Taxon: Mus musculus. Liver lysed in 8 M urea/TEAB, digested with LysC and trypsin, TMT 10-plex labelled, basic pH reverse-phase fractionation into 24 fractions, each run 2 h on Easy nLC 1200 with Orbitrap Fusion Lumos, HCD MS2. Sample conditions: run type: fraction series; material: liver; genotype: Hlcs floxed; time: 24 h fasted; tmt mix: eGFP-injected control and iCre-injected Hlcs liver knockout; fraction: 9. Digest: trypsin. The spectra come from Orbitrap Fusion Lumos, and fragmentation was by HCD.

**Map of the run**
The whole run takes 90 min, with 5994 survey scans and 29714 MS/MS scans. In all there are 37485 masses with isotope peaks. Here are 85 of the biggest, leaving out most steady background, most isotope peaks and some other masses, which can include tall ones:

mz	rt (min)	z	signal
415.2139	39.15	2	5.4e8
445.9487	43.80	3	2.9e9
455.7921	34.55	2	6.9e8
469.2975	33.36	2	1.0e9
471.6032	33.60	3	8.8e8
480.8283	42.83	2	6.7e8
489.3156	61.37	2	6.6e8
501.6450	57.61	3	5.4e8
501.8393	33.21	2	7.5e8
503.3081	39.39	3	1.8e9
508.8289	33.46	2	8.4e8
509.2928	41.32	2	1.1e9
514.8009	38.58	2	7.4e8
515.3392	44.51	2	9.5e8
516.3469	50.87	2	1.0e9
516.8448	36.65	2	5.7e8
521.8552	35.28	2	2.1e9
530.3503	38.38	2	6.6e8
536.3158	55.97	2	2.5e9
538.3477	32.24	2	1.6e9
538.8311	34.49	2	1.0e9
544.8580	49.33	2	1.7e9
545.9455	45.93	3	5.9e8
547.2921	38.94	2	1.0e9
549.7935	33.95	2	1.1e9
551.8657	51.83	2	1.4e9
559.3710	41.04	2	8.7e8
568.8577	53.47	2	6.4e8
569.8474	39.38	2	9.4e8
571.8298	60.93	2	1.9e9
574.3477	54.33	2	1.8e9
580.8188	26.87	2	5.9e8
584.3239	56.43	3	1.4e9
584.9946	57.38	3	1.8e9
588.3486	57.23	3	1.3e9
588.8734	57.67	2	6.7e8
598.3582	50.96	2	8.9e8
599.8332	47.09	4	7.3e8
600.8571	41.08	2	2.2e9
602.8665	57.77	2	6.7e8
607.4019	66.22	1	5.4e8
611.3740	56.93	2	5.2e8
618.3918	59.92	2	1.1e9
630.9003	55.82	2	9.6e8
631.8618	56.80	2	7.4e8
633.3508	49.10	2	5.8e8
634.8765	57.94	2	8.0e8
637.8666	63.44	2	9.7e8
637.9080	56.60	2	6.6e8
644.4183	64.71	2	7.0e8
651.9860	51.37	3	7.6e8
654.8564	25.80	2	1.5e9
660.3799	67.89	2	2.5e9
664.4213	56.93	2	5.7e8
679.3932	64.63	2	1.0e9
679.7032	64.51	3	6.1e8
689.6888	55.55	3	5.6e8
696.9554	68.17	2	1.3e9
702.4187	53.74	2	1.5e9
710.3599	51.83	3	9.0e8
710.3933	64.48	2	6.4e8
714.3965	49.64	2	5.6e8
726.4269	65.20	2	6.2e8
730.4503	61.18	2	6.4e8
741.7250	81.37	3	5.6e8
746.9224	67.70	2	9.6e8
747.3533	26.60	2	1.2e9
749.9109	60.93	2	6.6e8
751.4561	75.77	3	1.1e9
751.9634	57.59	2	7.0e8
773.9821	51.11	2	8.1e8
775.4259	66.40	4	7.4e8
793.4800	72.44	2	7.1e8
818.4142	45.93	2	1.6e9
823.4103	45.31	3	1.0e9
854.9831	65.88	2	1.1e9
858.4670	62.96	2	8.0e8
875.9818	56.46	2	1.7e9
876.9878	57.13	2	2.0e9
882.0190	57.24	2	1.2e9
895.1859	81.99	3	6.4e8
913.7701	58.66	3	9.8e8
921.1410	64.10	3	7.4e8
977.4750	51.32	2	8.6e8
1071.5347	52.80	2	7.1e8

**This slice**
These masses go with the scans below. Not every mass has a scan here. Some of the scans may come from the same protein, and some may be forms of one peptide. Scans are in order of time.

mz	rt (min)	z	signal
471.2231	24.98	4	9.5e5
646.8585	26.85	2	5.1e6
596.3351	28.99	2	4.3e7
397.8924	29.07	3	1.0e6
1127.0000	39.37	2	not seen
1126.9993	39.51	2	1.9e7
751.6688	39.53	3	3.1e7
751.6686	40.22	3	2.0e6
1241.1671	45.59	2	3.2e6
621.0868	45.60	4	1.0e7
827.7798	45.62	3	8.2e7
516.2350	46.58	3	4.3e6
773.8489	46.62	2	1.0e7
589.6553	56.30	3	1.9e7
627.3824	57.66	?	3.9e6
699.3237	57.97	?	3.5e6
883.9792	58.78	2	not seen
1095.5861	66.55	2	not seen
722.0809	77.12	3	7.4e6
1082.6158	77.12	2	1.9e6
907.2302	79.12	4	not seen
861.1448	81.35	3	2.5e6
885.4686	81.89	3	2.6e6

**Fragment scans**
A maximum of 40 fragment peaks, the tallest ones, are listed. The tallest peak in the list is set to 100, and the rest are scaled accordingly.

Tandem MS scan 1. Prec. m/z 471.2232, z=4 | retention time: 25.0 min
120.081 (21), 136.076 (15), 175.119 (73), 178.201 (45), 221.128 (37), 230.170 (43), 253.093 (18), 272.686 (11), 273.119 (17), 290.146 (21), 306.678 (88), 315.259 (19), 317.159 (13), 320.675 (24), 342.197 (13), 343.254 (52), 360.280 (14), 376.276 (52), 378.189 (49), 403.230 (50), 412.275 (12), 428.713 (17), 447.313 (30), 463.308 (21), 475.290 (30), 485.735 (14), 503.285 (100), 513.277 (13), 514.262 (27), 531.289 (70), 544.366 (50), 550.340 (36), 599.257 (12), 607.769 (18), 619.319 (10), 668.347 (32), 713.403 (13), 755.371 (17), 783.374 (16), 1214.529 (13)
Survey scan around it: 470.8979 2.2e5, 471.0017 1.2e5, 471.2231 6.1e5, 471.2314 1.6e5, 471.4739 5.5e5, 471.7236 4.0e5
Fragment annotation: 175.12: y1, 290.15: y2, 403.23: y3, 531.29: y4, 668.35: y5, 783.37: y6, 343.25: b1, 503.29: b2, 320.68: b3 2+, 755.37: b4, 378.19: b4 2+, 428.71: b5 2+, 485.74: b6 2+, 1214.53: b8, 607.77: b8 2+, 273.12: y2-NH3, 513.28: y4-H2O, 514.26: y4-NH3, 599.26: b8-NH3 2+, 315.26: a1, 475.29: a2, 253.09: internal-HD, 230.17: tag ion
First choice: [+229.1629]-LC[+57.0215]HDTNEDHQLDR
Conf.: high
Alternatives: none
Source protein: RING finger and CHY zinc finger domain-containing protein 1 (Rchy1, Q9CR50)

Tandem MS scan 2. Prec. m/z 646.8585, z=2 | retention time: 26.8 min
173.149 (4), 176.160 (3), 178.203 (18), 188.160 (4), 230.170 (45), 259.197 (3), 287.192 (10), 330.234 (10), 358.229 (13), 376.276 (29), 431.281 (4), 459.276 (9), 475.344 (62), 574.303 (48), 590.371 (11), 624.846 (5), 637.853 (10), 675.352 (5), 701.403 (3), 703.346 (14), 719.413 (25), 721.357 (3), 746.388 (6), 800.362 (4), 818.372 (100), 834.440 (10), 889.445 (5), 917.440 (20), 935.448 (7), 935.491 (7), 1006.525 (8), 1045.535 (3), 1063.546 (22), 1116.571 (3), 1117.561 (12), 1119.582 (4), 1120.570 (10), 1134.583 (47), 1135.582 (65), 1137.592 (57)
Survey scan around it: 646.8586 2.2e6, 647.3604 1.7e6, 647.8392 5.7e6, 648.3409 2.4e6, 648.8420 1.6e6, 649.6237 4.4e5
Fragment annotation: 376.28: y1, 475.34: y2, 590.37: y3, 719.41: y4, 834.44: y5, 935.49: y6, 1006.53: y7, 287.19: b1, 358.23: b2, 459.28: b3, 574.30: b4, 703.35: b5, 818.37: b6, 917.44: b7, 701.40: y4-H2O, 800.36: b6-H2O, 259.20: a1, 330.23: a2, 431.28: a3, 675.35: a5, 889.45: a7, 637.85: parent-H2O 2+, 230.17: tag ion
First choice: [+229.1629]-GATDEDVK[+229.1629]
Conf.: high
Alternatives: none
Source protein: DnaJ homolog subfamily B member 4 (Dnajb4, Q9D832)

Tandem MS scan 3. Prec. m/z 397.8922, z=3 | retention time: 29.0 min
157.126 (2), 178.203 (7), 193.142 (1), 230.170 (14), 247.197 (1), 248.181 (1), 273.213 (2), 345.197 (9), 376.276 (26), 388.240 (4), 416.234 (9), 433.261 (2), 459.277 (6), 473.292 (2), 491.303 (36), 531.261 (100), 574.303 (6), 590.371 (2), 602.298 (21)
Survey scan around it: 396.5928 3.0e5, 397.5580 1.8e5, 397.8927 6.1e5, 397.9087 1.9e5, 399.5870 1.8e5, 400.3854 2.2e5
Fragment annotation: 376.28: y1, 491.30: y2, 590.37: y3, 345.20: b1, 416.23: b2, 531.26: b3, 602.30: b4, 473.29: y2-H2O, 388.24: a2, 574.30: a4, 230.17: tag ion
First choice: [+229.1629]-DADAVDK[+229.1629]
Conf.: high
Alternatives: none
Source protein: Protein S100-A1 (S100a1, P56565)

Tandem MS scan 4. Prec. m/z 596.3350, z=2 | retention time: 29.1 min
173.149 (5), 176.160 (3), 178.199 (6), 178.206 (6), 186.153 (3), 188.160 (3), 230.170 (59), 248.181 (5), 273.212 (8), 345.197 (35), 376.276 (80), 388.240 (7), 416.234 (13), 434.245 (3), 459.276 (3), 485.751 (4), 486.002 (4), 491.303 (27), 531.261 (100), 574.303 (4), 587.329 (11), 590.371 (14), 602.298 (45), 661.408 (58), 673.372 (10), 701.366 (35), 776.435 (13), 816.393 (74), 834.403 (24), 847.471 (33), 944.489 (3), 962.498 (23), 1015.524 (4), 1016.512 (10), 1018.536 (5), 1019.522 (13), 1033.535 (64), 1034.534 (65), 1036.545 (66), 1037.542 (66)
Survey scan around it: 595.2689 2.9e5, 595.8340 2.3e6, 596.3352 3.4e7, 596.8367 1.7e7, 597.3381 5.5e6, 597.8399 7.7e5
Same neutral mass as scan 3, in a different charge state and at about the same time. Recurring here: scan 3's b1, b2, b3, b4, y1, y2 and y3.
Fragment annotation: 376.28: y1, 491.30: y2, 590.37: y3, 661.41: y4, 776.44: y5, 847.47: y6, 345.20: b1, 416.23: b2, 531.26: b3, 602.30: b4, 701.37: b5, 816.39: b6, 388.24: a2, 574.30: a4, 673.37: a5, 587.33: parent-H2O 2+, 230.17: tag ion
First choice: [+229.1629]-DADAVDK[+229.1629]
Conf.: high
Alternatives: none
Source protein: Protein S100-A1 (S100a1, P56565)

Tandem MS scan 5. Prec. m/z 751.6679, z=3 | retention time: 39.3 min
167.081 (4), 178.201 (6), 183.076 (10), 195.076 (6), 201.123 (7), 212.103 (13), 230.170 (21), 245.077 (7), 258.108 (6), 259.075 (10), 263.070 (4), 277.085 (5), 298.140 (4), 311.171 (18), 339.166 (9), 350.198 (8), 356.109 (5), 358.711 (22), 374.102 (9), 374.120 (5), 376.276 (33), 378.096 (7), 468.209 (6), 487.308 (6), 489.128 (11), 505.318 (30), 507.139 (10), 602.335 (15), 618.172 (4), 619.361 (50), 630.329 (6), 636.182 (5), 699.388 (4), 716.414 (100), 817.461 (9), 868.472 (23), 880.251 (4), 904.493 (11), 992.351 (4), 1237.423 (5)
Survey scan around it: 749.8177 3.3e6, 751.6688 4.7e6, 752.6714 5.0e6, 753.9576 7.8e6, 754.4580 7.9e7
Fragment annotation: 376.28: y1, 505.32: y2, 619.36: y3, 716.41: y4, 358.71: y4 2+, 817.46: y5, 904.49: y6, 258.11: b3, 992.35: b9, 487.31: y2-H2O, 602.34: y3-NH3, 699.39: y4-NH3, 350.20: y4-NH3 2+, 183.08: b2-H2O, 339.17: b4-H2O, 468.21: b5-H2O, 201.12: internal-LS, 212.10: internal-PN, 245.08: internal-DE, 259.08: internal-EM[+15.9949]-H2O, 263.07: internal-M[+15.9949]D, 277.09: internal-EM[+15.9949], 356.11: internal-DEE-H2O, 374.12: internal-DEE, 378.10: internal-M[+15.9949]DD, 507.14: internal-EM[+15.9949]DD, 230.17: tag ion
First choice: EAGVEM[+15.9949]DDEEDLSTPNEK[+229.1629]
Conf.: fairly high
Alternatives: none
Source protein: Aspartate--tRNA ligase, cytoplasmic (Dars1, Q922B2)

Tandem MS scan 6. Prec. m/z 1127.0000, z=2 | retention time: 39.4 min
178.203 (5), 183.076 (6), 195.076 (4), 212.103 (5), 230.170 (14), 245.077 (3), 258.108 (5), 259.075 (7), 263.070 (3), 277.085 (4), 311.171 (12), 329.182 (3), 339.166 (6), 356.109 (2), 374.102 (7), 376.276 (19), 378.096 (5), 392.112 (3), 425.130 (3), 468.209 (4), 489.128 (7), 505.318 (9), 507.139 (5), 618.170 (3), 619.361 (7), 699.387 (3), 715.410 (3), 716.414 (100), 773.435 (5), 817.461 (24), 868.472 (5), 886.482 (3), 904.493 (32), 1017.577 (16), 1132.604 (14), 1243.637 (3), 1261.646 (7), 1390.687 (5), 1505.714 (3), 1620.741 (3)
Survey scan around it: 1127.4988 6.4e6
The same neutral mass as scan 5, at another charge and at about the same time. Recurring here: scan 5's b3, y1, y2, y3, y4, y5 and y6.
Fragment annotation: 376.28: y1, 505.32: y2, 619.36: y3, 716.41: y4, 817.46: y5, 904.49: y6, 1017.58: y7, 1132.60: y8, 1261.65: y9, 1390.69: y10, 1505.71: y11, 1620.74: y12, 258.11: b3, 699.39: y4-NH3, 886.48: y6-H2O, 1243.64: y9-H2O, 183.08: b2-H2O, 339.17: b4-H2O, 468.21: b5-H2O, 212.10: internal-PN, 245.08: internal-DE, 259.08: internal-EM[+15.9949]-H2O, 263.07: internal-M[+15.9949]D, 277.09: internal-EM[+15.9949], 374.10: internal-EM[+15.9949]D-H2O, 378.10: internal-M[+15.9949]DD, 392.11: internal-EM[+15.9949]D, 507.14: internal-EM[+15.9949]DD, 230.17: tag ion
First choice: EAGVEM[+15.9949]DDEEDLSTPNEK[+229.1629]
Conf.: high
Alternatives: none
Source protein: Aspartate--tRNA ligase, cytoplasmic (Dars1, Q922B2)

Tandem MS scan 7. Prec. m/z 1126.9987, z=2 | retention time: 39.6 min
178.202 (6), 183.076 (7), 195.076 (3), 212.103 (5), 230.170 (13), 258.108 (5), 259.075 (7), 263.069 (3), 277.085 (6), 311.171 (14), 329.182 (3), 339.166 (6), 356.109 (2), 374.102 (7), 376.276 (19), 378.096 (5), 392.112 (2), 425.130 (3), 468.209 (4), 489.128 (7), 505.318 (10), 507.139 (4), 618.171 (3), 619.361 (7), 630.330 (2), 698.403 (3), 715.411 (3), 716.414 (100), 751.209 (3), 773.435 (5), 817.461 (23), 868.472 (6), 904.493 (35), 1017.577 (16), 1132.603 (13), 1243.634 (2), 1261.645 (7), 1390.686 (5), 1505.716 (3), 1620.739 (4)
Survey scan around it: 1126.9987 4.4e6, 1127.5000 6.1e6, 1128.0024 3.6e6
Same neutral mass as scan 5, at another charge and at about the same time. The peaks in common include that scan's b3, y1, y2, y3, y4, y5 and y6.
Fragment annotation: 376.28: y1, 505.32: y2, 619.36: y3, 716.41: y4, 817.46: y5, 904.49: y6, 1017.58: y7, 1132.60: y8, 1261.65: y9, 1390.69: y10, 1505.72: y11, 1620.74: y12, 258.11: b3, 698.40: y4-H2O, 1243.63: y9-H2O, 183.08: b2-H2O, 339.17: b4-H2O, 468.21: b5-H2O, 212.10: internal-PN, 259.08: internal-EM[+15.9949]-H2O, 263.07: internal-M[+15.9949]D, 277.09: internal-EM[+15.9949], 374.10: internal-EM[+15.9949]D-H2O, 378.10: internal-M[+15.9949]DD, 392.11: internal-EM[+15.9949]D, 507.14: internal-EM[+15.9949]DD, 230.17: tag ion
First choice: EAGVEM[+15.9949]DDEEDLSTPNEK[+229.1629]
Conf.: high
Alternatives: none
Source protein: Aspartate--tRNA ligase, cytoplasmic (Dars1, Q922B2)

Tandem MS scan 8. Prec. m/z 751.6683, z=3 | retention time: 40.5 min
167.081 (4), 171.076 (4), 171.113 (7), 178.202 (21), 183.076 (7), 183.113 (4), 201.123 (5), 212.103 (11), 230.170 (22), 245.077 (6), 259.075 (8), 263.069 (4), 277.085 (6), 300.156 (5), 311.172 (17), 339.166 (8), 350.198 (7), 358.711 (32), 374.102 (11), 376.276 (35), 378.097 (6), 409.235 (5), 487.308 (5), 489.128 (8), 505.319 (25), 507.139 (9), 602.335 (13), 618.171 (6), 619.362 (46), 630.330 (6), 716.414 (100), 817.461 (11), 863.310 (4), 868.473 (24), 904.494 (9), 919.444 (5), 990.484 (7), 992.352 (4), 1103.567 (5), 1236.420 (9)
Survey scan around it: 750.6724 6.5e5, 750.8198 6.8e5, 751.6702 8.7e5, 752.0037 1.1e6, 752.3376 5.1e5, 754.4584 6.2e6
The same neutral mass as scan 7, at another charge. The peaks in common include that scan's y1, y2, y3, y4, y5 and y6.
Fragment annotation: 376.28: y1, 505.32: y2, 619.36: y3, 716.41: y4, 358.71: y4 2+, 817.46: y5, 409.24: y5 2+, 904.49: y6, 863.31: b8, 992.35: b9, 1236.42: b11, 487.31: y2-H2O, 602.34: y3-NH3, 350.20: y4-NH3 2+, 183.08: b2-H2O, 339.17: b4-H2O, 183.11: internal-LS-H2O, 201.12: internal-LS, 212.10: internal-PN, 245.08: internal-DE, 259.08: internal-EM[+15.9949]-H2O, 263.07: internal-M[+15.9949]D, 277.09: internal-EM[+15.9949], 378.10: internal-M[+15.9949]DD, 507.14: internal-EM[+15.9949]DD, 230.17: tag ion
First choice: EAGVEM[+15.9949]DDEEDLSTPNEK[+229.1629]
Conf.: high
Alternatives: none
Source protein: Aspartate--tRNA ligase, cytoplasmic (Dars1, Q922B2)

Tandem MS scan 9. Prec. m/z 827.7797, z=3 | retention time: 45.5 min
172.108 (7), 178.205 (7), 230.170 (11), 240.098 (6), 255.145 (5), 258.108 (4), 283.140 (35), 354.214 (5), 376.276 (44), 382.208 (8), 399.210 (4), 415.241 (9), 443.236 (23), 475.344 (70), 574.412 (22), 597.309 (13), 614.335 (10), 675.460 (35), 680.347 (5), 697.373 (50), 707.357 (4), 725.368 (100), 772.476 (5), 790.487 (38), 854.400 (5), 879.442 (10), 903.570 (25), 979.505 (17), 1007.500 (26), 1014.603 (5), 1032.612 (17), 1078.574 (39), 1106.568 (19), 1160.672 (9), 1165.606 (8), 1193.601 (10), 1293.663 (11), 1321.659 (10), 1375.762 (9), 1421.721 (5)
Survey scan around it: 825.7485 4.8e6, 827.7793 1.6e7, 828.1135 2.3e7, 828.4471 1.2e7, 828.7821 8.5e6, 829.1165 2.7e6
Fragment annotation: 376.28: y1, 475.34: y2, 574.41: y3, 675.46: y4, 790.49: y5, 903.57: y6, 1032.61: y7, 1160.67: y8, 1375.76: y10, 443.24: b5, 597.31: b7, 725.37: b8, 879.44: b10, 1007.50: b11, 1106.57: b12, 1193.60: b13, 1321.66: b14, 772.48: y5-H2O, 1014.60: y7-H2O, 707.36: b8-H2O, 415.24: a5, 697.37: a8, 979.51: a11, 1078.57: a12, 1165.61: a13, 1293.66: a14, 240.10: internal-QE-H2O, 258.11: internal-QE, 283.14: internal-PGQ, 382.21: internal-PGQV, 230.17: tag ion
First choice: RGAGTPGQPGQVSQQELDTVVK[+229.1629]
Conf.: high
Alternatives: none
Source protein: Protein ERGIC-53 (Lman1, Q9D0F3)

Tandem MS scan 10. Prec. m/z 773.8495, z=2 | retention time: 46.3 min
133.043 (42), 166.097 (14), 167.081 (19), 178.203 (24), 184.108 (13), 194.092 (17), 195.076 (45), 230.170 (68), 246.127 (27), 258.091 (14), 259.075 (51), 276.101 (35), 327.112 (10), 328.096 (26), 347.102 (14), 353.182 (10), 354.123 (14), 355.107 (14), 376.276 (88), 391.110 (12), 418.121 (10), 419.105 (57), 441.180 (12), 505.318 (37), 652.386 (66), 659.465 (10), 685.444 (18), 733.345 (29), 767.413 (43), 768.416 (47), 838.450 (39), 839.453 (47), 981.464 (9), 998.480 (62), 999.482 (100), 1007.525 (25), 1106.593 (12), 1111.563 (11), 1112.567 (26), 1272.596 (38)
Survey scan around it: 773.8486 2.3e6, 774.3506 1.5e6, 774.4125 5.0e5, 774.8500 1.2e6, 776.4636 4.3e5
Fragment annotation: 376.28: y1, 505.32: y2, 652.39: y3, 767.41: y4, 838.45: y5, 998.48: y6, 1111.56: y7, 276.10: b2, 258.09: b2-H2O, 259.08: b2-NH3, 418.12: b3-H2O, 419.11: b3-NH3, 347.10: internal-C[+57.0215]AD, 133.04: Imm-C(cam), 230.17: tag ion
First choice: QM[+15.9949]C[+57.0215]IC[+57.0215]ADFEK[+229.1629]
Conf.: high
Alternatives: none
Source protein: Aspartate--tRNA ligase, cytoplasmic (Dars1, Q922B2)

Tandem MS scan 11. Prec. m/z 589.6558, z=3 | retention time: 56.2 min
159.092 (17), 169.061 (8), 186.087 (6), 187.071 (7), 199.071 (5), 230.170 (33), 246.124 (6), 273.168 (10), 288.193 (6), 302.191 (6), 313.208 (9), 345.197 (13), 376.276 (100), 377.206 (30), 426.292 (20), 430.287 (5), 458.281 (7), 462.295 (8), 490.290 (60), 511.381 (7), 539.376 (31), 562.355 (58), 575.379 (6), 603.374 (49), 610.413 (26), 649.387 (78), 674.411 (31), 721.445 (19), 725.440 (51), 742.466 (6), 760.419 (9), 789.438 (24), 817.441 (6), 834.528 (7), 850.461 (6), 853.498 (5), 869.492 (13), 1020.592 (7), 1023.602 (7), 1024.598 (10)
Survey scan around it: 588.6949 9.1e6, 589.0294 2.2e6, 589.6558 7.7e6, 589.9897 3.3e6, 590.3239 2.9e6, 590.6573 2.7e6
Fragment annotation: nothing assigned
First choice: none found

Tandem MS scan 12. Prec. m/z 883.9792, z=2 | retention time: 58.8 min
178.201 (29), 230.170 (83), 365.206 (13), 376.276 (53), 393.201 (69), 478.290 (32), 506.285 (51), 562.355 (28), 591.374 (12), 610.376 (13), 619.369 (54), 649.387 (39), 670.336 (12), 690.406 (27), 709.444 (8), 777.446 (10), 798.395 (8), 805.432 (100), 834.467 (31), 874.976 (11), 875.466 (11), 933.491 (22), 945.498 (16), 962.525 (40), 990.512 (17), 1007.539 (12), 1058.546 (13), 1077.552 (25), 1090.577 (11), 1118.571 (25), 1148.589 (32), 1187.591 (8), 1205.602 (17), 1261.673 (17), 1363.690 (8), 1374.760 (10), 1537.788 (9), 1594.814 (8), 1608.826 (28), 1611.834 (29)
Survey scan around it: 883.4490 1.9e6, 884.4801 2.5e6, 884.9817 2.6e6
Fragment annotation: 376.28: y1, 562.36: y2, 649.39: y3, 777.45: y4, 834.47: y5, 962.53: y6, 1077.55: y7, 1148.59: y8, 1261.67: y9, 1374.76: y10, 393.20: b1, 506.29: b2, 619.37: b3, 690.41: b4, 805.43: b5, 933.49: b6, 990.51: b7, 1118.57: b8, 1205.60: b9, 945.50: y6-NH3, 1187.59: b9-H2O, 365.21: a1, 478.29: a2, 591.37: a3, 1090.58: a8, 874.98: parent-H2O 2+, 875.47: parent-NH3 2+, 230.17: tag ion
First choice: [+229.1629]-M[+31.9898]LLADQGQSWK[+229.1629]
Conf.: fairly high
Alternatives: none
Source protein: Glutathione S-transferase P 1 (Gstp1, P19157) (or a close relative)

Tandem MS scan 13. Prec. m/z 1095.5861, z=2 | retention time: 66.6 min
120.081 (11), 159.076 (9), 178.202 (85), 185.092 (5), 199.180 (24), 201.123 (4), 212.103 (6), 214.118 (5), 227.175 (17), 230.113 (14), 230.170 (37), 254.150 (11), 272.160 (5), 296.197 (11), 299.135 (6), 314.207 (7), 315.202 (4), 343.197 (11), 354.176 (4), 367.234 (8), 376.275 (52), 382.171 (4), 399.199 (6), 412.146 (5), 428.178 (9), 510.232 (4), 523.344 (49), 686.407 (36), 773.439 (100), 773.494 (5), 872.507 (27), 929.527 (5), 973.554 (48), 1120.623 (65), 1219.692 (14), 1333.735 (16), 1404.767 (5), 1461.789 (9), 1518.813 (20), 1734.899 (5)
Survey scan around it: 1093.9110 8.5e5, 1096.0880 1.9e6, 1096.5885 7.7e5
Fragment annotation: 376.28: y1, 523.34: y2, 686.41: y3, 773.44: y4, 872.51: y5, 973.55: y6, 1120.62: y7, 1219.69: y8, 1333.74: y9, 1404.77: y10, 1461.79: y11, 1518.81: y12, 1734.90: y14, 227.18: b2, 314.21: b3, 296.20: b3-H2O, 367.23: b4-H2O, 199.18: a2, 159.08: internal-SA, 201.12: internal-IS, 212.10: internal-SAA-H2O, 214.12: internal-NV, 230.11: internal-SAA, 254.15: internal-ISA-H2O, 272.16: internal-ISA, 343.20: internal-ISAA, 120.08: Imm-F, 230.17: tag ion
First choice: IISAASEGGANVFTVSYFK[+229.1629]
Conf.: high
Alternatives: none
Source protein: Aspartate--tRNA ligase, cytoplasmic (Dars1, Q922B2)

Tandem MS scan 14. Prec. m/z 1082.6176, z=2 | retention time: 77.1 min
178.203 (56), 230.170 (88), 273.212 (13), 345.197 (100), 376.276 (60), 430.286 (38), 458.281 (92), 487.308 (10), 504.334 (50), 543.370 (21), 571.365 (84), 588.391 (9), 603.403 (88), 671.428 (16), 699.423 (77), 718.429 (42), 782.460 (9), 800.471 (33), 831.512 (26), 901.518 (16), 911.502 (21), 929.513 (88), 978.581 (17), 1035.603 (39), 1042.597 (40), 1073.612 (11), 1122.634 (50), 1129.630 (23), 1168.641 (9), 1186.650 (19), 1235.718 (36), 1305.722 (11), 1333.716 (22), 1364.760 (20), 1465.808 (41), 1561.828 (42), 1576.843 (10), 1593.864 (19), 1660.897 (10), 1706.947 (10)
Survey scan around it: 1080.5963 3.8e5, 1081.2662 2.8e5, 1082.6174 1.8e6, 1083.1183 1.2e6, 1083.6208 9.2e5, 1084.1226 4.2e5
Fragment annotation: 376.28: y1, 504.33: y2, 603.40: y3, 718.43: y4, 831.51: y5, 978.58: y6, 1035.60: y7, 1122.63: y8, 1235.72: y9, 1364.76: y10, 1465.81: y11, 1593.86: y12, 1706.95: y13, 345.20: b1, 458.28: b2, 571.37: b3, 699.42: b4, 800.47: b5, 929.51: b6, 1042.60: b7, 1129.63: b8, 1186.65: b9, 1333.72: b10, 1561.83: b12, 1660.90: b13, 487.31: y2-NH3, 1576.84: y12-NH3, 901.52: y14-H2O 2+, 782.46: b5-H2O, 911.50: b6-H2O, 1168.64: b9-H2O, 430.29: a2, 543.37: a3, 671.43: a4, 1305.72: a10, 1073.61: parent-H2O 2+, 230.17: tag ion
First choice: [+229.1629]-DLLQTELSGFLDVQK[+229.1629]
Conf.: high
Alternatives: none
Source protein: Protein S100-A1 (S100a1, P56565)

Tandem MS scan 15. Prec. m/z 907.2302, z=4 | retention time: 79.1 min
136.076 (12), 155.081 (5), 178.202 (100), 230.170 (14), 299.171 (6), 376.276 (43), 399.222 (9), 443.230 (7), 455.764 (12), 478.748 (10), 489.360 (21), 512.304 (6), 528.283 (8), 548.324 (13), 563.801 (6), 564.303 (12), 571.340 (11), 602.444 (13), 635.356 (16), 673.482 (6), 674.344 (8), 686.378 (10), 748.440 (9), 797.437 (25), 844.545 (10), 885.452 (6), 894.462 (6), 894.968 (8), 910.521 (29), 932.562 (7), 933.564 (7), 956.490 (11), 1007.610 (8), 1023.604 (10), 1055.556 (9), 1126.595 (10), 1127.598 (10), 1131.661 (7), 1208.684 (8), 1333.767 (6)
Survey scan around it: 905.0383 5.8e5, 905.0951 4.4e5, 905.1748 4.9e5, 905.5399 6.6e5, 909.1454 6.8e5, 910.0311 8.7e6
Fragment annotation: 376.28: y1, 489.36: y2, 602.44: y3, 673.48: y4, 844.55: y6, 1007.61: y7, 1333.77: y11, 571.34: b3, 797.44: b5, 910.52: b6, 1023.60: b7, 1208.68: b9, 299.17: internal-LGQ, 136.08: Imm-Y, 230.17: tag ion
First choice: [+229.1629]-INNPELLGQYMIDAGTEFGPGTAYGNALIK[+229.1629]
Conf.: fairly high
Alternatives: none
Source protein: Endophilin-B1 (Sh3glb1, Q9JK48)

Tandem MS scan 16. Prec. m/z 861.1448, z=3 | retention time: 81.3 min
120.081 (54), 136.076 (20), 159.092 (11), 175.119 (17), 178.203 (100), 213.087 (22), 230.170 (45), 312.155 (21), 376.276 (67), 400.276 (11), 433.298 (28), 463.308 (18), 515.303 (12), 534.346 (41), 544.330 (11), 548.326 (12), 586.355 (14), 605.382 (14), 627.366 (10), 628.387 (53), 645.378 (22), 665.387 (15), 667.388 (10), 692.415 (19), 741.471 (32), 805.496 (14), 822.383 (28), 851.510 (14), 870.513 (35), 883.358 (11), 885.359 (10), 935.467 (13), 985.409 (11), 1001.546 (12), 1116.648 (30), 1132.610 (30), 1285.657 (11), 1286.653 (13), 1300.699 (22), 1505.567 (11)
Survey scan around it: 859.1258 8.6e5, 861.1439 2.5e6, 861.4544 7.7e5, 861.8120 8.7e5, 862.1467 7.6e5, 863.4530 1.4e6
Fragment annotation: 376.28: y1, 463.31: y2, 534.35: y3, 605.38: y4, 692.42: y5, 805.50: y6, 1116.65: y9, 515.30: b3, 628.39: b4, 741.47: b5, 870.51: b6, 1132.61: b8, 1300.70: b10-H2O, 213.09: internal-PD, 312.16: internal-PDV, 120.08: Imm-F, 230.17: tag ion
First choice: [+229.1629]-GDLLIEFDVSFPDVISAASK[+229.1629]
Conf.: high
Alternatives: none
Source protein: DnaJ homolog subfamily B member 4 (Dnajb4, Q9D832)

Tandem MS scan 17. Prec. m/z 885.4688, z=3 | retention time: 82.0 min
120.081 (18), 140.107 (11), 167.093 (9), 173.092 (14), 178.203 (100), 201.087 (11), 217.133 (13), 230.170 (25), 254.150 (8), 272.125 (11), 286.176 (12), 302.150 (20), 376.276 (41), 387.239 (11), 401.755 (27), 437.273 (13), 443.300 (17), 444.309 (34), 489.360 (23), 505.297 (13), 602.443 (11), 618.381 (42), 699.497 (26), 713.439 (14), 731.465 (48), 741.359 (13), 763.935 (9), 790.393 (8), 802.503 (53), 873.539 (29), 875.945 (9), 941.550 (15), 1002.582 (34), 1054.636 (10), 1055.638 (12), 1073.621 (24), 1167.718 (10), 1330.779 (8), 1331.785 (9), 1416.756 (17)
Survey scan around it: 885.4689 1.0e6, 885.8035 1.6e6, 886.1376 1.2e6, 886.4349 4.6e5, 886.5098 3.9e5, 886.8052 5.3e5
Fragment annotation: 505.30: b2, 618.38: b3, 731.47: b4, 802.50: b5, 873.54: b6, 1002.58: b7, 1073.62: b8, 1416.76: b11, 272.13: internal-AAE, 302.15: internal-PFG, 120.08: Imm-F, 230.17: tag ion
First choice: [+229.1629]-QFLLAAEAIDDIPFGITSNSGVF
Conf.: fairly high
Alternatives: none
Source protein: Protein disulfide-isomerase (P4hb, P09103)

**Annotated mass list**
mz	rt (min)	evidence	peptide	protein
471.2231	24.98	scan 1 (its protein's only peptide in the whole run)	[+229.1629]-LC[+57.0215]HDTNEDHQLDR	Rchy1 (rests on one peptide)
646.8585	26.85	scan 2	[+229.1629]-GATDEDVK[+229.1629]	Dnajb4
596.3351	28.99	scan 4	[+229.1629]-DADAVDK[+229.1629]	S100a1
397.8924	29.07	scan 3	[+229.1629]-DADAVDK[+229.1629]	S100a1
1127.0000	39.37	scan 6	EAGVEM[+15.9949]DDEEDLSTPNEK[+229.1629]	Dars1
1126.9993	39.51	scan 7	EAGVEM[+15.9949]DDEEDLSTPNEK[+229.1629]	Dars1
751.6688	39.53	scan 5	EAGVEM[+15.9949]DDEEDLSTPNEK[+229.1629]	Dars1
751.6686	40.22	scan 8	EAGVEM[+15.9949]DDEEDLSTPNEK[+229.1629]	Dars1
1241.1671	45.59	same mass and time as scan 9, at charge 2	RGAGTPGQPGQVSQQELDTVVK[+229.1629]	Lman1
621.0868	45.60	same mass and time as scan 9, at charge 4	RGAGTPGQPGQVSQQELDTVVK[+229.1629]	Lman1
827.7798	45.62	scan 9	RGAGTPGQPGQVSQQELDTVVK[+229.1629]	Lman1
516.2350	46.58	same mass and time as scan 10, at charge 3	QM[+15.9949]C[+57.0215]IC[+57.0215]ADFEK[+229.1629]	Dars1
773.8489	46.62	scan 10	QM[+15.9949]C[+57.0215]IC[+57.0215]ADFEK[+229.1629]	Dars1
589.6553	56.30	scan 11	unassigned	-
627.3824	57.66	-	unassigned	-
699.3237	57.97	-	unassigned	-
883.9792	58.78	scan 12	[+229.1629]-M[+31.9898]LLADQGQSWK[+229.1629]	Gstp1 (or a close relative)
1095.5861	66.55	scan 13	IISAASEGGANVFTVSYFK[+229.1629]	Dars1
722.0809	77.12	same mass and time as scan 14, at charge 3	[+229.1629]-DLLQTELSGFLDVQK[+229.1629]	S100a1
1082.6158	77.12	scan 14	[+229.1629]-DLLQTELSGFLDVQK[+229.1629]	S100a1
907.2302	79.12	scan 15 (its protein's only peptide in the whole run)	[+229.1629]-INNPELLGQYMIDAGTEFGPGTAYGNALIK[+229.1629]	Sh3glb1 (rests on one peptide)
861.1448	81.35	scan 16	[+229.1629]-GDLLIEFDVSFPDVISAASK[+229.1629]	Dnajb4
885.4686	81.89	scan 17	[+229.1629]-QFLLAAEAIDDIPFGITSNSGVF	P4hb

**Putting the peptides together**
- Scans 2 and 16: 2 peptides of DnaJ homolog subfamily B member 4 (Dnajb4, Q9D832). These scans cover residues 14-21 and 308-327 of its 337 residues.
- Scans 3, 4 and 14: 2 peptides of Protein S100-A1 (S100a1, P56565). These scans cover residues 36-57 of its 94 residues.
- Scans 5, 6, 7, 8, 10 and 13: 3 peptides of Aspartate--tRNA ligase, cytoplasmic (Dars1, Q922B2). These scans cover residues 223-241, 255-264 and 357-374 of its 501 residues.